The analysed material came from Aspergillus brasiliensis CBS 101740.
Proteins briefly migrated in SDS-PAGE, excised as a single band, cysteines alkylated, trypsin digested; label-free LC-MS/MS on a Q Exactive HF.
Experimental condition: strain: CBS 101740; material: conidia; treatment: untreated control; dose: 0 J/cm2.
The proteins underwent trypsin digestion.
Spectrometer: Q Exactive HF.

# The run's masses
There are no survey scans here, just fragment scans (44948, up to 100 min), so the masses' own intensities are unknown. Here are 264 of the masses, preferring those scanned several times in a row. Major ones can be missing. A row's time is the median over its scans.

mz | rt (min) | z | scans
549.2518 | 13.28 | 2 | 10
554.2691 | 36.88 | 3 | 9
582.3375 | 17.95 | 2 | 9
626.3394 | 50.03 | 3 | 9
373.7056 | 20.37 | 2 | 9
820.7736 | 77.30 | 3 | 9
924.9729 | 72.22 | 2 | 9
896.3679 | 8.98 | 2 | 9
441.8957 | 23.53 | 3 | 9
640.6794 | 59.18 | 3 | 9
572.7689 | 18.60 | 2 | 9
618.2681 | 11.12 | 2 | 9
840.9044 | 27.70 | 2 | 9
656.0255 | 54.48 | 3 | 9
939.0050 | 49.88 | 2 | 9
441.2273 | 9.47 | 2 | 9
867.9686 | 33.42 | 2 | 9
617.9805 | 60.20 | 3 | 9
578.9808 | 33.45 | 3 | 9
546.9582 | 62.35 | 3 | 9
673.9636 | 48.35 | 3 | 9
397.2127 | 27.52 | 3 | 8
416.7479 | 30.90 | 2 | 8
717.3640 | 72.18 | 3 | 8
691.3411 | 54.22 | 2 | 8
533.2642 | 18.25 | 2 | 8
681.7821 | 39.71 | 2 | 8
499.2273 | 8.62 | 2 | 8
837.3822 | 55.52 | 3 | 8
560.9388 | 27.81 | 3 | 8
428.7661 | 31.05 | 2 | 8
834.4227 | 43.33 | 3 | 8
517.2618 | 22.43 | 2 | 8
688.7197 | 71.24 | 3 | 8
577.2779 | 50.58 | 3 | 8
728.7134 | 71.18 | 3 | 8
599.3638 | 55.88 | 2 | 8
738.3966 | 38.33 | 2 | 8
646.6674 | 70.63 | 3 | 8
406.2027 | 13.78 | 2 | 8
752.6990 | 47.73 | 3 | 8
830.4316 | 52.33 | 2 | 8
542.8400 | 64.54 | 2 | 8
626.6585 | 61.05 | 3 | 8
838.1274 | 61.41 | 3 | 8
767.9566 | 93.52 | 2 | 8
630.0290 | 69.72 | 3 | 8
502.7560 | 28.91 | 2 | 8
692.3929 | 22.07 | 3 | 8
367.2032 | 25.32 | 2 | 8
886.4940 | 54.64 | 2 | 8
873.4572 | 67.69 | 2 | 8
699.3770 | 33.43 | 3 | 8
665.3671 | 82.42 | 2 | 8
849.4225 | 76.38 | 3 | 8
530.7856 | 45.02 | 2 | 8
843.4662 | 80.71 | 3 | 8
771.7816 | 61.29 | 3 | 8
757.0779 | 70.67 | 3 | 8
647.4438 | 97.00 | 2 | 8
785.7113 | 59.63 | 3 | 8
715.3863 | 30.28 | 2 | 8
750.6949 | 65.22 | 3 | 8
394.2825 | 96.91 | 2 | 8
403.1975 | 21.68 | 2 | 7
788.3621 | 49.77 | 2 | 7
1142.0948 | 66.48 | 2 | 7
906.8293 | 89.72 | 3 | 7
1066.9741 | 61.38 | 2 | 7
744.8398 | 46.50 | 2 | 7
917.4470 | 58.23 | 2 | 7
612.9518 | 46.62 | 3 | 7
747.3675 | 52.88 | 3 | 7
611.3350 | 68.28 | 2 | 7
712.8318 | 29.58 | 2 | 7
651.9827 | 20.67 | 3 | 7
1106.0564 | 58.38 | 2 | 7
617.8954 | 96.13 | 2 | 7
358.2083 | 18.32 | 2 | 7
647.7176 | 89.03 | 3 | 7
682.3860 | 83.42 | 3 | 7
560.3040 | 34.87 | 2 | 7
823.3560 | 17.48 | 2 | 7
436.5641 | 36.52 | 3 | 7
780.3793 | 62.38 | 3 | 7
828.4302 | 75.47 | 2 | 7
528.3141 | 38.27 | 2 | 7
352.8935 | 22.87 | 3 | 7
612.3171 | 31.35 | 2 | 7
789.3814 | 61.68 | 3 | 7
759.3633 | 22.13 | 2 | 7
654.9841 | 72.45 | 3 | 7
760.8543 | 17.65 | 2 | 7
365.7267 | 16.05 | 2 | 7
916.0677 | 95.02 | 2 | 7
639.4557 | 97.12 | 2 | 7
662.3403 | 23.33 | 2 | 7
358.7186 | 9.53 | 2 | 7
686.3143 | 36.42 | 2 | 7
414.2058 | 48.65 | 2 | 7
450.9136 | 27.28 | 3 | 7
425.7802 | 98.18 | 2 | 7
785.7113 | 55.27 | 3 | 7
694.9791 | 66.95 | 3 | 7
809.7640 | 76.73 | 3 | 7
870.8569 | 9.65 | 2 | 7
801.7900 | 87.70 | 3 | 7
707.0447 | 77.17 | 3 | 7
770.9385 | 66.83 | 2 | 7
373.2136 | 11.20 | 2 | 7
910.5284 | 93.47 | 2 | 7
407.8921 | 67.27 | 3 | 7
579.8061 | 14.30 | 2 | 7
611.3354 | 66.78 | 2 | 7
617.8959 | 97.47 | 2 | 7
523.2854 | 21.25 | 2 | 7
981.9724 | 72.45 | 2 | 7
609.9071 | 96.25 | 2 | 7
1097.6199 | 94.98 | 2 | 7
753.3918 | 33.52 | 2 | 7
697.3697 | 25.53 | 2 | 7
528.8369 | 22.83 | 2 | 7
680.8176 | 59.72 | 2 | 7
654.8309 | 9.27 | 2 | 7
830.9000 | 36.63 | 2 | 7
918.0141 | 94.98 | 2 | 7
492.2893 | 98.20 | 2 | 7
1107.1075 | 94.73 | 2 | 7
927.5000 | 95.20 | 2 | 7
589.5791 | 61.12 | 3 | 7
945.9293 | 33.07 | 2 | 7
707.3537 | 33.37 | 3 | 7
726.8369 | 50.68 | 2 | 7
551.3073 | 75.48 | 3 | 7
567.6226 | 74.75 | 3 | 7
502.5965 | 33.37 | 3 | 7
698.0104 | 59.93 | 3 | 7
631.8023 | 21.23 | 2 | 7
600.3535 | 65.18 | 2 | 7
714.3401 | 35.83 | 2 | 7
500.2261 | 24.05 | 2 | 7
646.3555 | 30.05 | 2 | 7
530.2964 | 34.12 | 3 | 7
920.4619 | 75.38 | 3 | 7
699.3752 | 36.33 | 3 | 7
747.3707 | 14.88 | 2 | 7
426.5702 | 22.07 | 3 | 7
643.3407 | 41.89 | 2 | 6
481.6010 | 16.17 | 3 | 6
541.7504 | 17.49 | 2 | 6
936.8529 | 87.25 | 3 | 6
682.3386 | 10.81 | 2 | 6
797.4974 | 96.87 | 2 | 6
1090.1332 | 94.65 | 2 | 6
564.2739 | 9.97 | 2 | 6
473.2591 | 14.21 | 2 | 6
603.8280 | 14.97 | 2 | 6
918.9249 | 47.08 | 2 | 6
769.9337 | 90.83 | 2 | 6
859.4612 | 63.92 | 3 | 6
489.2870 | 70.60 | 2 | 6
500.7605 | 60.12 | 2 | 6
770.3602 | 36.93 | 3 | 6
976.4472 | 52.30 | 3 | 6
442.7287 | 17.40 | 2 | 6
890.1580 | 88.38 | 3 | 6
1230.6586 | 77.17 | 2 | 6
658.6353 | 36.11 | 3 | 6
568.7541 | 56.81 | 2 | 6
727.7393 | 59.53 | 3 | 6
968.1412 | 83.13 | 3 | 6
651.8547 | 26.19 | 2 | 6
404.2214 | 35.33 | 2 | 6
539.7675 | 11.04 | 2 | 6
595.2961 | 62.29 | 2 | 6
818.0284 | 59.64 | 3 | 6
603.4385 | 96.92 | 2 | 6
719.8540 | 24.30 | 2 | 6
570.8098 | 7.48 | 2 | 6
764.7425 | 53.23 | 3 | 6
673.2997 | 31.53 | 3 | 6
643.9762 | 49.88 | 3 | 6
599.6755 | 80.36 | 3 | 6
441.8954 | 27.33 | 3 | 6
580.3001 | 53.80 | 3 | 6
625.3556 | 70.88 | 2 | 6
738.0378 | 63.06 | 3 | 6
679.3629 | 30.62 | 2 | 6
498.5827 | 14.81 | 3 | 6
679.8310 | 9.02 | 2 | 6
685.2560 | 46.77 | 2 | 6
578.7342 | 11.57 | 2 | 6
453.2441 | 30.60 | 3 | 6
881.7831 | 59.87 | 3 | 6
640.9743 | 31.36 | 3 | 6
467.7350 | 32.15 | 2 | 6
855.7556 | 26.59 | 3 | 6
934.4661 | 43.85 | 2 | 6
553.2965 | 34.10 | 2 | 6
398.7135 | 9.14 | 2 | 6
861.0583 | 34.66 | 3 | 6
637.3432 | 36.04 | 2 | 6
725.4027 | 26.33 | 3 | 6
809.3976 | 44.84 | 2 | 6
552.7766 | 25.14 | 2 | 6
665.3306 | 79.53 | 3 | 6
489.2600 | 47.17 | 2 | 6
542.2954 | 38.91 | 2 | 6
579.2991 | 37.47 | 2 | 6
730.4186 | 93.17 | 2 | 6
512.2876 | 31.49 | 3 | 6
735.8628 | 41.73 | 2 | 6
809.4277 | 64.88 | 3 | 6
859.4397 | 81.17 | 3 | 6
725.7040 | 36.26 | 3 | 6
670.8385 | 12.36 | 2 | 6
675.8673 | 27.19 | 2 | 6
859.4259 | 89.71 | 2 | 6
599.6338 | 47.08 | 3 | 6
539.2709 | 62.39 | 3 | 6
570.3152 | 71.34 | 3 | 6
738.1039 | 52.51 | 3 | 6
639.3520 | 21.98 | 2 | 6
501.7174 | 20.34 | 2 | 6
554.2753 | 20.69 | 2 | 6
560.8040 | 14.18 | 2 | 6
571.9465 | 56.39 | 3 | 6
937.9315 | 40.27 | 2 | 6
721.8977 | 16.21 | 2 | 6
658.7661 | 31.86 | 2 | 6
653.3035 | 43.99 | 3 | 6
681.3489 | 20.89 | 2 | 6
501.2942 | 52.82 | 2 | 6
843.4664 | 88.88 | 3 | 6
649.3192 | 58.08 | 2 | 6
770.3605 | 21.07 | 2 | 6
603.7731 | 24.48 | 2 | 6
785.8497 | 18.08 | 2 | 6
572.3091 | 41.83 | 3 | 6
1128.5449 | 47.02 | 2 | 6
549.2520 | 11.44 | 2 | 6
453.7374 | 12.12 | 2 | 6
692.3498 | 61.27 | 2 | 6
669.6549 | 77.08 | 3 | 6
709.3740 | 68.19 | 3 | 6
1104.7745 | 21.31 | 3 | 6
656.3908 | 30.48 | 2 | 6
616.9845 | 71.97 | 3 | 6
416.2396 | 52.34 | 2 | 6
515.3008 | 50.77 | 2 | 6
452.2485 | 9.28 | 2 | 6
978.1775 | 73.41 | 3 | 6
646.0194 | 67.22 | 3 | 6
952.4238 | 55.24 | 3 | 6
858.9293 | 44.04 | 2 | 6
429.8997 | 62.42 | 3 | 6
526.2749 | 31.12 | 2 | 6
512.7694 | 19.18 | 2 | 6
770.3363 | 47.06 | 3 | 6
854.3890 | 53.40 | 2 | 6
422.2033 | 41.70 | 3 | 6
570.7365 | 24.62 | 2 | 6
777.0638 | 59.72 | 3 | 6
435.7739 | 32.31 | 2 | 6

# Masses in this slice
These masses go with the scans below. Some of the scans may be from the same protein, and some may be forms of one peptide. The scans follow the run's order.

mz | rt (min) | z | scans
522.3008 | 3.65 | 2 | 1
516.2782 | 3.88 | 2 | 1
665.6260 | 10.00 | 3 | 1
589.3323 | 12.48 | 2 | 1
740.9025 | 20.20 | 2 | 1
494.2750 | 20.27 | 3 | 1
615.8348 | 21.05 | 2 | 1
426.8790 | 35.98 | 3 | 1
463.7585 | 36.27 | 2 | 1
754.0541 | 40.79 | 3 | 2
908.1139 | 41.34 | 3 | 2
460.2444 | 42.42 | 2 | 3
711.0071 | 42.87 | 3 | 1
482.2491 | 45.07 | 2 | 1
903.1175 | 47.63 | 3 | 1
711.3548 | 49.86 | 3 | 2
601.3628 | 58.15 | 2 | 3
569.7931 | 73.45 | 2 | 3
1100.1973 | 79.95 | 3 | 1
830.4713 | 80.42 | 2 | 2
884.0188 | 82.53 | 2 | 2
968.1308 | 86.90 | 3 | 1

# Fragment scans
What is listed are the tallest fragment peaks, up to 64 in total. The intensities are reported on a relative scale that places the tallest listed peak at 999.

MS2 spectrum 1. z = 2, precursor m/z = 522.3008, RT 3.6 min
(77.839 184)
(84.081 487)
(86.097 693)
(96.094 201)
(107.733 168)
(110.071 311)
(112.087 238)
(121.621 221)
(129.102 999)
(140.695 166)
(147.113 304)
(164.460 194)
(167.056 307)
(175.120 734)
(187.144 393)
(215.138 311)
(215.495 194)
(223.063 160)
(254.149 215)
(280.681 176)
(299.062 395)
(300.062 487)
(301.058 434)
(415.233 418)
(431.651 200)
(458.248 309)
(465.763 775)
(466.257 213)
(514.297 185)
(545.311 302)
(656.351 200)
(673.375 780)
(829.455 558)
Identified fragments: [(84.081, "imm. K-NH3"), (86.097, "imm. L/I"), (112.087, "imm. R-NH3"), (175.120, "y1"), (187.144, "a2"), (215.138, "b2"), (254.149, "b3-H2O"), (415.233, "y8++"), (465.763, "y9++"), (545.311, "y5"), (656.351, "y6-NH3"), (673.375, "y6"), (829.455, "y8")]
Peptide: LTGVQQGGKR [secure, 98%]
Protein: Catalase core domain-containing protein (ASPBRDRAFT_208500, A0A1L9UDN4)

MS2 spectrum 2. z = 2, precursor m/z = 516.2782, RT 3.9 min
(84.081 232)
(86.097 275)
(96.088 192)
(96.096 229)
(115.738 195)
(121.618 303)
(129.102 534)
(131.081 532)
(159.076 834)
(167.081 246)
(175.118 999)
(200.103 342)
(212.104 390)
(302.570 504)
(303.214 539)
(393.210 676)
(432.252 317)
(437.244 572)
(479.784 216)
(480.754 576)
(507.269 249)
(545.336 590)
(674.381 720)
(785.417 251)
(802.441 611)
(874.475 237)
Identified fragments: [(84.081, "imm. K-NH3"), (86.097, "imm. L/I"), (131.081, "a2"), (159.076, "b2"), (175.118, "y1"), (200.103, "int(AQ)"), (212.104, "b3-H2O"), (303.214, "y2"), (393.210, "y6-NH3++"), (432.252, "y3"), (437.244, "y7++"), (480.754, "y8++"), (507.269, "prec-H2O++"), (545.336, "y4"), (674.381, "y5"), (785.417, "y6-NH3"), (802.441, "y6")]
Peptide: ASAQEIEKR [secure, 99%]
Protein: RNA helicase (ASPBRDRAFT_47350, A0A1L9U831)

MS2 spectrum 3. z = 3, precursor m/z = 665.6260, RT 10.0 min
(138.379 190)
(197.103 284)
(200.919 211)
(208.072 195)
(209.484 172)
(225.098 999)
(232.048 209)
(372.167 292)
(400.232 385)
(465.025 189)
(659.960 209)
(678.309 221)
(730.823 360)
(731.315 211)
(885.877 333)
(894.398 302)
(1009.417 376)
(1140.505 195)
Identified fragments: [(197.103, "a2"), (225.098, "b2"), (372.167, "b3"), (400.232, "y3"), (659.960, "prec-NH3+++"), (678.309, "y5"), (730.823, "y12++"), (885.877, "y14++"), (894.398, "y7"), (1009.417, "y8")]
Peptide: SHFYHEGKDSEYDQPR [probable, 90%]
Protein: Catalase core domain-containing protein (ASPBRDRAFT_208500, A0A1L9UDN4)

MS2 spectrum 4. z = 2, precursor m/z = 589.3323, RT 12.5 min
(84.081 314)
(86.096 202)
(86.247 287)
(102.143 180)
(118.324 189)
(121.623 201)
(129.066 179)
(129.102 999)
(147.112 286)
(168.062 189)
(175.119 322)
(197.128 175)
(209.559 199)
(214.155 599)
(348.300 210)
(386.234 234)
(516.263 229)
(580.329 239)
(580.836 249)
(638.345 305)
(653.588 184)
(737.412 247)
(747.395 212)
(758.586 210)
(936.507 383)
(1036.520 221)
Identified fragments: [(84.081, "imm. K-NH3"), (86.096, "imm. L/I"), (129.102, "y1-H2O"), (147.112, "y1"), (214.155, "a2"), (386.234, "y3-H2O"), (580.329, "prec-H2O++"), (580.836, "prec-H2O++ isotope"), (638.345, "y5"), (737.412, "y6"), (936.507, "y8")]
Peptide: QIAQVAYEKK [probable, 90%]
Protein: NAD(P)-binding domain-containing protein (ASPBRDRAFT_46826, A0A1L9UAC9)

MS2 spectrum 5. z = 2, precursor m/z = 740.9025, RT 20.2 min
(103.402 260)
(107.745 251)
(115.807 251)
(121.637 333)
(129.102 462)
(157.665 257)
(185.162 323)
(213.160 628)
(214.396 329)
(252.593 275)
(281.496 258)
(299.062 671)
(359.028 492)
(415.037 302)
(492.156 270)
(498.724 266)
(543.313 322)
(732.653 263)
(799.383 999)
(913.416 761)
Identified fragments: [(185.162, "a2"), (213.160, "b2"), (799.383, "y6"), (913.416, "y7")]
Peptide: LVLNKNPENFHR [probable, 90%]
Protein: Catalase core domain-containing protein (ASPBRDRAFT_208500, A0A1L9UDN4)

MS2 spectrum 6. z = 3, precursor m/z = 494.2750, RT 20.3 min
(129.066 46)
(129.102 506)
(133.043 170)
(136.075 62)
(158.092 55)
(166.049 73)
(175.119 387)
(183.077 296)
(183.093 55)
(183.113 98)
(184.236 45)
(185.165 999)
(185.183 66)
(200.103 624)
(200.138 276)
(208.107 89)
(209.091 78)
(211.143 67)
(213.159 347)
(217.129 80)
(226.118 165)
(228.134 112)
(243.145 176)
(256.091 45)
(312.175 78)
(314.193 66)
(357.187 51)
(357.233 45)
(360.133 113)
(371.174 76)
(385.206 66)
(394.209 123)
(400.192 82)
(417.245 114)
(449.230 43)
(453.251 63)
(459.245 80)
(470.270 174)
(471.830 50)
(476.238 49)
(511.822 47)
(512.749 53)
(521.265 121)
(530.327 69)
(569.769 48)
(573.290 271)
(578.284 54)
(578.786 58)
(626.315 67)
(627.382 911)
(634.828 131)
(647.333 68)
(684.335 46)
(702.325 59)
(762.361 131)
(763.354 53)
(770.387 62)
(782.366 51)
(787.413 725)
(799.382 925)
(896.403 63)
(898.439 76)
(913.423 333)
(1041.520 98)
Same neutral mass as scan 5, in a different charge state and at about the same time. The peaks in common include that scan's b2, y6 and y7.
Identified fragments: [(158.092, "y1-NH3"), (175.119, "y1"), (185.165, "a2"), (200.138, "int(LN-CO)"), (213.159, "b2"), (228.134, "int(LN)"), (243.145, "int(NK)"), (312.175, "y2"), (357.187, "int(NKN)"), (400.192, "y6++"), (459.245, "y3"), (470.270, "int(LNKN)"), (512.749, "y8-NH3++"), (521.265, "y8++"), (569.769, "y9-NH3++"), (573.290, "y4"), (578.284, "y9++"), (578.786, "y9++ isotope"), (626.315, "y10-NH3++"), (634.828, "y10++"), (702.325, "y5"), (799.382, "y6"), (896.403, "y7-NH3"), (913.423, "y7"), (1041.520, "y8")]
Peptide: LVLNKNPENFHR [probable, 90%]
Protein: Catalase core domain-containing protein (ASPBRDRAFT_208500, A0A1L9UDN4)

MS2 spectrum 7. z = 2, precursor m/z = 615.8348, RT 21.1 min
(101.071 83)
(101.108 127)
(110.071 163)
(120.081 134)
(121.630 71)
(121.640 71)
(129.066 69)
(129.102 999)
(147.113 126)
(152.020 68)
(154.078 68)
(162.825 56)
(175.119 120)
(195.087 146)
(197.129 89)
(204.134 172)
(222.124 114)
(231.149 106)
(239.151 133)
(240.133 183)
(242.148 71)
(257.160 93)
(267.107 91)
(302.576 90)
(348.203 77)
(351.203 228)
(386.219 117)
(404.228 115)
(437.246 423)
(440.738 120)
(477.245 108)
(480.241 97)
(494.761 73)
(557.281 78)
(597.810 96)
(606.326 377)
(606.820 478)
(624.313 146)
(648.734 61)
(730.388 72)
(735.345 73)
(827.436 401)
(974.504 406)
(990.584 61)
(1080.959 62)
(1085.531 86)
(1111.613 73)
Identified fragments: [(101.071, "imm. Q"), (101.108, "a1"), (110.071, "imm. H"), (120.081, "imm. F"), (129.102, "y1-H2O"), (147.113, "y1"), (204.134, "y2"), (239.151, "b2-H2O"), (240.133, "b2-NH3"), (257.160, "b2"), (267.107, "int(HE)"), (348.203, "int(PLH)"), (351.203, "y3"), (386.219, "b3-H2O"), (404.228, "b3"), (440.738, "b7++"), (477.245, "int(PLHE)"), (480.241, "y4"), (606.820, "prec-H2O++"), (624.313, "int(PLHEF)"), (730.388, "y6"), (827.436, "y7"), (974.504, "y8"), (1085.531, "y9-NH3")]
Peptide: KQFPLHEFGK [secure, 99%]
Protein: Catalase core domain-containing protein (ASPBRDRAFT_208500, A0A1L9UDN4)

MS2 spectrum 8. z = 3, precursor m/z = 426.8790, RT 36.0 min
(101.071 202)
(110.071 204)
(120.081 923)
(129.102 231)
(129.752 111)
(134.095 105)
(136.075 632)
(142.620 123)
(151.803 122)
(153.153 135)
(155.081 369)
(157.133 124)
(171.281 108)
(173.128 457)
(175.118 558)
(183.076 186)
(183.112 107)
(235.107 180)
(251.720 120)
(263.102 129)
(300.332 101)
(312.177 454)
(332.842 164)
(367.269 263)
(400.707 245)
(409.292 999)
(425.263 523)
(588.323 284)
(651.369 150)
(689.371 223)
Identified fragments: [(101.071, "a1"), (110.071, "imm. H"), (120.081, "imm. F"), (136.075, "imm. Y"), (175.118, "y1"), (183.076, "b2-NH3"), (235.107, "int(DF-CO)"), (263.102, "int(DF)"), (312.177, "y2"), (400.707, "y6-NH3++"), (425.263, "y3"), (588.323, "y4"), (689.371, "y5")]
Peptide: QADFQTYLHR [secure, 99%]
Protein: RNA helicase (ASPBRDRAFT_47350, A0A1L9U831)

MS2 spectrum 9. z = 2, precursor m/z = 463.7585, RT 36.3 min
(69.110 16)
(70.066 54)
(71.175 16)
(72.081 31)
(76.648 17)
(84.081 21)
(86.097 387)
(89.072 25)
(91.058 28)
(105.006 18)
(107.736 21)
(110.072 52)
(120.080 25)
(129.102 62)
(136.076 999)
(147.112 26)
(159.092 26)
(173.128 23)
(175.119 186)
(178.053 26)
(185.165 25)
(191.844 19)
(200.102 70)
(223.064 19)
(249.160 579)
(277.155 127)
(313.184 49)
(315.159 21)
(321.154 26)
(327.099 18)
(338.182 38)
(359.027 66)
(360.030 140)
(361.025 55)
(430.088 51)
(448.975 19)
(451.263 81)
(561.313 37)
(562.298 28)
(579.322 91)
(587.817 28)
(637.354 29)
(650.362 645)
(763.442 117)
Identified fragments: [(86.097, "imm. L/I"), (136.076, "imm. Y"), (175.119, "y1"), (200.102, "int(AQ)"), (249.160, "a2"), (277.155, "b2"), (313.184, "int(LAQ)"), (321.154, "y2-NH3"), (338.182, "y2"), (451.263, "y3"), (561.313, "y4-H2O"), (562.298, "y4-NH3"), (579.322, "y4"), (650.362, "y5"), (763.442, "y6")]
Peptide: YLAQLYR [secure, 99%]
Protein: Catalase core domain-containing protein (ASPBRDRAFT_208500, A0A1L9UDN4)

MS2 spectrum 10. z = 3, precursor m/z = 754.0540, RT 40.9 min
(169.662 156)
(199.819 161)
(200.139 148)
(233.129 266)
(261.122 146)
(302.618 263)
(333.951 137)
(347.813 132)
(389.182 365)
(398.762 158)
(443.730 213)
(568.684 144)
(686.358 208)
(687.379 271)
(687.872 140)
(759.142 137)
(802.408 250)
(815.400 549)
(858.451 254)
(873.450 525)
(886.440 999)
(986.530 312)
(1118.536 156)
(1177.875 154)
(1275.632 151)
Identified fragments: [(233.129, "int(PY-CO)"), (261.122, "int(PY)"), (389.182, "int(PYQ)"), (443.730, "b8++"), (686.358, "b6"), (687.379, "y6"), (687.872, "y12++"), (802.408, "y7"), (815.400, "b7"), (873.450, "y8"), (886.440, "b8"), (986.530, "y9")]
Peptide: FRPDVAEAPYQLADNNVGRK [probable, 90%]
Protein: Catalase core domain-containing protein (ASPBRDRAFT_208500, A0A1L9UDN4)

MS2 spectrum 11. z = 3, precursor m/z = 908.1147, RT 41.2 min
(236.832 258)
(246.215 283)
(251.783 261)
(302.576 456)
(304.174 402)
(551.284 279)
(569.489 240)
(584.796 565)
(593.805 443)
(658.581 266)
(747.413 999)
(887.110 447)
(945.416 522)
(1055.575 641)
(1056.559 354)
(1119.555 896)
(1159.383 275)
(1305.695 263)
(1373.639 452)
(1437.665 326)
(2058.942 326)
Identified fragments: [(304.174, "b2"), (551.284, "y4"), (584.796, "b10-H2O++"), (593.805, "b10++"), (747.413, "y6"), (945.416, "b8"), (1119.555, "y9"), (1437.665, "y12")]
Peptide: FRPC(cam)APTDKLVGTC(cam)PM(ox)QPVYNVR [probable, 90%]
Protein: Catalase core domain-containing protein (ASPBRDRAFT_208500, A0A1L9UDN4)

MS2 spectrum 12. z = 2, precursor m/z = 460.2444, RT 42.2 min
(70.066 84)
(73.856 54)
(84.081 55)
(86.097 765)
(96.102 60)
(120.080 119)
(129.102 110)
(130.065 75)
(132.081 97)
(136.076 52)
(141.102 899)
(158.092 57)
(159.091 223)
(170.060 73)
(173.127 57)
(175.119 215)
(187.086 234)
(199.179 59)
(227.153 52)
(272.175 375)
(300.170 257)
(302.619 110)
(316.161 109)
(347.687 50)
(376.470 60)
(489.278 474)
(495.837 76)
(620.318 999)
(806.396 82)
Identified fragments: [(86.097, "imm. L/I"), (158.092, "y1-NH3"), (159.091, "imm. W"), (175.119, "y1"), (272.175, "a2"), (300.170, "b2"), (620.318, "y5"), (806.396, "y6")]
Peptide: IWM(ox)QAVR [probable, 90%]
Protein: Uncharacterized protein (ASPBRDRAFT_199647, A0A1L9U8E9)

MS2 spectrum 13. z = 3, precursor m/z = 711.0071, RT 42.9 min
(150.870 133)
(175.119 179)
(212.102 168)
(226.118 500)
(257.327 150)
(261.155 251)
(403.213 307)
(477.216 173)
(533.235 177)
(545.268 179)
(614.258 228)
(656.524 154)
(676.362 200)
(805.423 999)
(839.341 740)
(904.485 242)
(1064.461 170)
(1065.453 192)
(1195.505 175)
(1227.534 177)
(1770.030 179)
Identified fragments: [(212.102, "int(NP)"), (226.118, "int(PQ)"), (261.155, "y2"), (403.213, "y7++"), (545.268, "int(PNSFV)"), (614.258, "b11++"), (805.423, "y7"), (839.341, "b8"), (904.485, "y8"), (1064.461, "b10"), (1227.534, "b11")]
Peptide: VDANHGMNPQYVPNSFVNK [probable, 90%]
Protein: Catalase core domain-containing protein (ASPBRDRAFT_208500, A0A1L9UDN4)

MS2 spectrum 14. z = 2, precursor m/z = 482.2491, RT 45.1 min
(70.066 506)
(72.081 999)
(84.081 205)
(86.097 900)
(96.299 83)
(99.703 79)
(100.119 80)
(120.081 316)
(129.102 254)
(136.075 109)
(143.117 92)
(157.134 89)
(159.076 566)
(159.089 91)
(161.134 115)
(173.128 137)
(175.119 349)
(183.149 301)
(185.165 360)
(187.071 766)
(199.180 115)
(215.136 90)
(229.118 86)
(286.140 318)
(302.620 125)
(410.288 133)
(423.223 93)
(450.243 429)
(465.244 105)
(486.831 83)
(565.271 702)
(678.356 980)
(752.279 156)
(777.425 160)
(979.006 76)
Identified fragments: [(72.081, "imm. V"), (86.097, "imm. L/I"), (120.081, "imm. F"), (159.076, "a2"), (175.119, "y1"), (187.071, "b2"), (229.118, "int(ID)"), (286.140, "b3"), (450.243, "y3"), (565.271, "y4"), (678.356, "y5"), (777.425, "y6")]
Peptide: DAVIDQFR [secure, 99%]
Protein: RNA helicase (ASPBRDRAFT_47350, A0A1L9U831)

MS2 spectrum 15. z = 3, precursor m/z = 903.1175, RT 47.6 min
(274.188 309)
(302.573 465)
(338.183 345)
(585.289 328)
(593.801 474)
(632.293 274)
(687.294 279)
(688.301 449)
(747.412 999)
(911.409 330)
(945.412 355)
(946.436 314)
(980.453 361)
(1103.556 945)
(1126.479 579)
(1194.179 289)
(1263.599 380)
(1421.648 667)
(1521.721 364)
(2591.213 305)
Identified fragments: [(274.188, "y2"), (585.289, "b10-NH3++"), (593.801, "b10++"), (632.293, "b5"), (747.412, "y6"), (945.412, "b8"), (980.453, "b17++"), (1103.556, "y9"), (1263.599, "y10"), (1421.648, "y12")]
Peptide: FRPC(cam)APTDKLVGTC(cam)PMQPVYNVR with an M+1 precursor [probable, 90%]
Protein: Catalase core domain-containing protein (ASPBRDRAFT_208500, A0A1L9UDN4)

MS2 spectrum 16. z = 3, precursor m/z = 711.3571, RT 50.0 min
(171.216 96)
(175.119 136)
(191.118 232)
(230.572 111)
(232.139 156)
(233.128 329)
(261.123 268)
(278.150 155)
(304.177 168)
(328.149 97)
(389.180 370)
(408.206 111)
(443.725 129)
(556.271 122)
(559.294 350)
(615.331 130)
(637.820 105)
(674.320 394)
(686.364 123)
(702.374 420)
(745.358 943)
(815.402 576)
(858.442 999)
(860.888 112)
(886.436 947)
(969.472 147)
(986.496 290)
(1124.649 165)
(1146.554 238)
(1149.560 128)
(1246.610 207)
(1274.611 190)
Compared with scan 10, the neutral mass is about 128.09 Da lighter. Shared peaks include that scan's b6, b7, b8 and b8++. Shifted by that mass: scan 10's y6 to 559.294 (y5 here), y7 to 674.320 (y6 here), y8 to 745.358 (y7 here), y9 to 858.442 (y8 here).
Identified fragments: [(175.119, "y1"), (232.139, "y2"), (233.128, "int(PY-CO)"), (261.123, "int(PY)"), (304.177, "b2"), (389.180, "int(PYQ)"), (408.206, "b7++"), (443.725, "b8++"), (559.294, "y5"), (615.331, "b5"), (637.820, "b11++"), (674.320, "y6"), (686.364, "b6"), (745.358, "y7"), (815.402, "b7"), (858.442, "y8"), (886.436, "b8"), (969.472, "y9-NH3"), (986.496, "y9"), (1146.554, "b10"), (1149.560, "y10"), (1246.610, "y11"), (1274.611, "b11")]
Peptide: FRPDVAEAPYQLADNNVGR [secure, 99%]
Protein: Catalase core domain-containing protein (ASPBRDRAFT_208500, A0A1L9UDN4)

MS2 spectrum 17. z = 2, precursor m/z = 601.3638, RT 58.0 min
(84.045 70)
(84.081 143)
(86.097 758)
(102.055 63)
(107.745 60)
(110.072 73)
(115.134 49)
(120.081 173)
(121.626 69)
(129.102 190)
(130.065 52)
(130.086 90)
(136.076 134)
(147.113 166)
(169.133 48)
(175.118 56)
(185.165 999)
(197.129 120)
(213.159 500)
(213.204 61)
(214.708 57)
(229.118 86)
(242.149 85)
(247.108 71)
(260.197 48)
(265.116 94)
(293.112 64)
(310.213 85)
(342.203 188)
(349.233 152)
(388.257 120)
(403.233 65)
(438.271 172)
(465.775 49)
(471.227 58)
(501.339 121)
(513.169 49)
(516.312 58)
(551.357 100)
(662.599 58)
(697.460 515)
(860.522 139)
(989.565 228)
Identified fragments: [(84.045, "imm. E-H2O"), (84.081, "imm. K-NH3"), (86.097, "imm. L/I"), (102.055, "imm. E"), (129.102, "y1-H2O"), (130.086, "y1-NH3"), (136.076, "imm. Y"), (147.113, "y1"), (169.133, "int(PV-CO)"), (185.165, "a2"), (197.129, "int(PV)"), (213.159, "b2"), (229.118, "int(VE)"), (242.149, "int(IQ)"), (260.197, "y2"), (265.116, "int(EY-CO)"), (293.112, "int(EY)"), (310.213, "int(PVI)"), (342.203, "b3"), (349.233, "y6++"), (388.257, "y3"), (438.271, "int(PVIQ)"), (501.339, "y4"), (551.357, "int(PVIQI)"), (697.460, "y6"), (860.522, "y7"), (989.565, "y8")]
Peptide: LVEYPVIQIK [secure, 99%]
Protein: Catalase core domain-containing protein (ASPBRDRAFT_208500, A0A1L9UDN4)

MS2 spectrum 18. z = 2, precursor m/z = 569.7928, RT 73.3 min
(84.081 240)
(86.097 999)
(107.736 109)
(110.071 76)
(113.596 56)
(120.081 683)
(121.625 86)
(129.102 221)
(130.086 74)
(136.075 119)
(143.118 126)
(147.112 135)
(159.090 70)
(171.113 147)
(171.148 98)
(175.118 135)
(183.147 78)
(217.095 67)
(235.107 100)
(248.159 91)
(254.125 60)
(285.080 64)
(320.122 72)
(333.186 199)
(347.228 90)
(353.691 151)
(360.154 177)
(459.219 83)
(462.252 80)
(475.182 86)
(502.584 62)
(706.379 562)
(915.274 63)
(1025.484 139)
Identified fragments: [(84.081, "imm. K-NH3"), (86.097, "imm. L/I"), (120.081, "imm. F"), (129.102, "y1-H2O"), (130.086, "y1-NH3"), (143.118, "a2"), (147.112, "y1"), (171.113, "b2"), (248.159, "y2"), (320.122, "int(GFD)"), (347.228, "y3"), (353.691, "y6++"), (360.154, "int(FDP)"), (459.219, "int(PFDV)"), (462.252, "y4"), (475.182, "int(DPFD)"), (706.379, "y6"), (1025.484, "y9")]
Peptide: LGFDPFDVTK [secure, 99%]
Protein: Catalase core domain-containing protein (ASPBRDRAFT_208500, A0A1L9UDN4)

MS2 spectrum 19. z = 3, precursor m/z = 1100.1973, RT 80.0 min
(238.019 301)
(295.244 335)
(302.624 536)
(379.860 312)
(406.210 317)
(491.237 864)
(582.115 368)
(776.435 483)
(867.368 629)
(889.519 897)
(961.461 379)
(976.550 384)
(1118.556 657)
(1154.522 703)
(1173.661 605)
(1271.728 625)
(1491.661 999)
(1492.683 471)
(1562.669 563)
Identified fragments: [(491.237, "y4"), (776.435, "b7"), (867.368, "y7"), (889.519, "b8"), (1154.522, "y10"), (1491.661, "y13"), (1562.669, "y14")]
Peptide: IGINLHQIPVNC(cam)PFMASSYSSLNFDGQMR with an M+2 precursor [probable, 85%]
Protein: Catalase core domain-containing protein (ASPBRDRAFT_208500, A0A1L9UDN4)

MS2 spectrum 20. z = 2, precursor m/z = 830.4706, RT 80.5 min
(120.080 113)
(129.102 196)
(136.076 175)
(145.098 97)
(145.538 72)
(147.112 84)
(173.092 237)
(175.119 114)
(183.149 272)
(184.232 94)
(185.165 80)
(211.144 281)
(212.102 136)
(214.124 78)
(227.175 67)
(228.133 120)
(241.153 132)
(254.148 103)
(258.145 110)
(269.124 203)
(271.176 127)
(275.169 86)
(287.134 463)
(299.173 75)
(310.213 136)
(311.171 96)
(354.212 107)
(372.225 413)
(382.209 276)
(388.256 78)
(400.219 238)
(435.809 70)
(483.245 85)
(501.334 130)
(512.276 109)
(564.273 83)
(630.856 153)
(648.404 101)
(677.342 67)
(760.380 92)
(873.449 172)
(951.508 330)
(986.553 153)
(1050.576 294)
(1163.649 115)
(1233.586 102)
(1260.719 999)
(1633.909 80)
Identified fragments: [(120.080, "imm. F"), (129.102, "y1-H2O"), (145.098, "a2"), (147.112, "y1"), (173.092, "b2"), (183.149, "int(LP-CO)"), (211.144, "int(LP)"), (212.102, "b3-H2O"), (227.175, "int(LL)"), (228.133, "int(GGL)"), (258.145, "y2-NH3"), (269.124, "b4-H2O"), (275.169, "y2"), (287.134, "b4"), (310.213, "int(PLV)"), (372.225, "a5"), (382.209, "b5-H2O"), (388.256, "y3"), (400.219, "b5"), (501.334, "y4"), (630.856, "y11++"), (648.404, "y5"), (951.508, "y8"), (1050.576, "y9"), (1163.649, "y10"), (1260.719, "y11")]
Peptide: TAGGLPLVSDTFLLQK [secure, 99%]
Protein: Catalase core domain-containing protein (ASPBRDRAFT_208500, A0A1L9UDN4)

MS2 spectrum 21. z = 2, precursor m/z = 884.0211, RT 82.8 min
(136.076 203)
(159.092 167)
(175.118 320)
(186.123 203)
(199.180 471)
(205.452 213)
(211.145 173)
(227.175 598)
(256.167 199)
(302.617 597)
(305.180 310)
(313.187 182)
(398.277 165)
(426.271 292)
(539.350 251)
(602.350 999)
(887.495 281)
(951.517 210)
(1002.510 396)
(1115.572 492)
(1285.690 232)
Identified fragments: [(186.123, "y2-H2O"), (199.180, "a2"), (211.145, "int(IP)"), (227.175, "b2"), (256.167, "int(IAA)"), (305.180, "y3"), (313.187, "int(IAAG)"), (539.350, "b6"), (602.350, "y6"), (887.495, "y9"), (1002.510, "y10"), (1285.690, "y13")]
Peptide: LLIAAGLLDGDIPTVTGK [probable, 90%]
Protein: dihydroxy-acid dehydratase (ASPBRDRAFT_44784, A0A1L9UFY6)

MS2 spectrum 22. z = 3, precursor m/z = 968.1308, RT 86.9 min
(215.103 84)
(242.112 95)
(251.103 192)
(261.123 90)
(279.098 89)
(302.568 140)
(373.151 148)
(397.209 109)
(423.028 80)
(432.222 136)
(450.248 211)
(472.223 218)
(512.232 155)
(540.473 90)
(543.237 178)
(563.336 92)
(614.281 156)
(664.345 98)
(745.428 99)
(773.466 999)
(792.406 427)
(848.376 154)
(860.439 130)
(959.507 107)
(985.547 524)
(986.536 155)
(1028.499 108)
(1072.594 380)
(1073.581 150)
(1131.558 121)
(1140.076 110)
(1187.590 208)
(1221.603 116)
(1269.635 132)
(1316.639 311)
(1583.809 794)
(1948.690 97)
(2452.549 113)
Identified fragments: [(215.103, "b2"), (242.112, "int(SPG)"), (373.151, "int(PGSM)"), (397.209, "int(PGIE)"), (450.248, "y3"), (472.223, "int(PGSMV)"), (512.232, "int(PGIED)"), (543.237, "b5"), (563.336, "y4"), (614.281, "b6"), (773.466, "y6"), (792.406, "y14++"), (848.376, "b8"), (985.547, "y8"), (1072.594, "y9"), (1187.590, "y10"), (1316.639, "y11"), (1583.809, "y14")]
Peptide: DVEQAAFSPGSMVPGIEDSPDPLLQFR [probable, 90%]
Protein: Catalase core domain-containing protein (ASPBRDRAFT_208500, A0A1L9UDN4)

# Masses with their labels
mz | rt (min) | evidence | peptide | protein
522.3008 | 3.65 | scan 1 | LTGVQQGGKR | Catalase core domain-containing protein (A0A1L9UDN4)
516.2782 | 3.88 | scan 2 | ASAQEIEKR | RNA helicase (A0A1L9U831)
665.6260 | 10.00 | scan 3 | SHFYHEGKDSEYDQPR | Catalase core domain-containing protein (A0A1L9UDN4)
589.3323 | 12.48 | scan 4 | QIAQVAYEKK | NAD(P)-binding domain-containing protein (A0A1L9UAC9)
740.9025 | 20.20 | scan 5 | LVLNKNPENFHR | Catalase core domain-containing protein (A0A1L9UDN4)
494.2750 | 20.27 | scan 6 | LVLNKNPENFHR | Catalase core domain-containing protein (A0A1L9UDN4)
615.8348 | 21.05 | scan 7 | KQFPLHEFGK | Catalase core domain-containing protein (A0A1L9UDN4)
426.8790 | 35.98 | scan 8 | QADFQTYLHR | RNA helicase (A0A1L9U831)
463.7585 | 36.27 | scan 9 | YLAQLYR | Catalase core domain-containing protein (A0A1L9UDN4)
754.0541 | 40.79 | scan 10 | FRPDVAEAPYQLADNNVGRK | Catalase core domain-containing protein (A0A1L9UDN4)
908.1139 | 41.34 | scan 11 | FRPC(cam)APTDKLVGTC(cam)PM(ox)QPVYNVR | Catalase core domain-containing protein (A0A1L9UDN4)
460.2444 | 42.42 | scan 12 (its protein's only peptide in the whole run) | IWM(ox)QAVR | Uncharacterized protein (A0A1L9U8E9) (rests on one peptide)
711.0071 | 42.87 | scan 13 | VDANHGMNPQYVPNSFVNK | Catalase core domain-containing protein (A0A1L9UDN4)
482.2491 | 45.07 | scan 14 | DAVIDQFR | RNA helicase (A0A1L9U831)
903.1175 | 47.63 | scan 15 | FRPC(cam)APTDKLVGTC(cam)PMQPVYNVR with an M+1 precursor | Catalase core domain-containing protein (A0A1L9UDN4)
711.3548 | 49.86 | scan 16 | FRPDVAEAPYQLADNNVGR | Catalase core domain-containing protein (A0A1L9UDN4)
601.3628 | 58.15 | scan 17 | LVEYPVIQIK | Catalase core domain-containing protein (A0A1L9UDN4)
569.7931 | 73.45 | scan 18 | LGFDPFDVTK | Catalase core domain-containing protein (A0A1L9UDN4)
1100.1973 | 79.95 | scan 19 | IGINLHQIPVNC(cam)PFMASSYSSLNFDGQMR with an M+2 precursor | Catalase core domain-containing protein (A0A1L9UDN4)
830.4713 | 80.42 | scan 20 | TAGGLPLVSDTFLLQK | Catalase core domain-containing protein (A0A1L9UDN4)
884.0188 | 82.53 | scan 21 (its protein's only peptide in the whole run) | LLIAAGLLDGDIPTVTGK | dihydroxy-acid dehydratase (A0A1L9UFY6) (rests on one peptide)
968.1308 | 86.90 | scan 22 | DVEQAAFSPGSMVPGIEDSPDPLLQFR | Catalase core domain-containing protein (A0A1L9UDN4)

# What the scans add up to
- Scans 1, 3, 5, 6, 7, 9, 10, 11, 13, 15, 16, 17, 18, 19, 20 and 22: 14 peptides of Catalase core domain-containing protein (ASPBRDRAFT_208500, A0A1L9UDN4). These scans cover residues 43-52, 75-90, 306-315, 320-368, 380-463, 488-504 and 543-565 of its 566 residues.
- Scans 2, 8 and 14: 3 peptides of RNA helicase (ASPBRDRAFT_47350, A0A1L9U831). These scans cover residues 329-337, 358-365 and 407-416 of its 482 residues.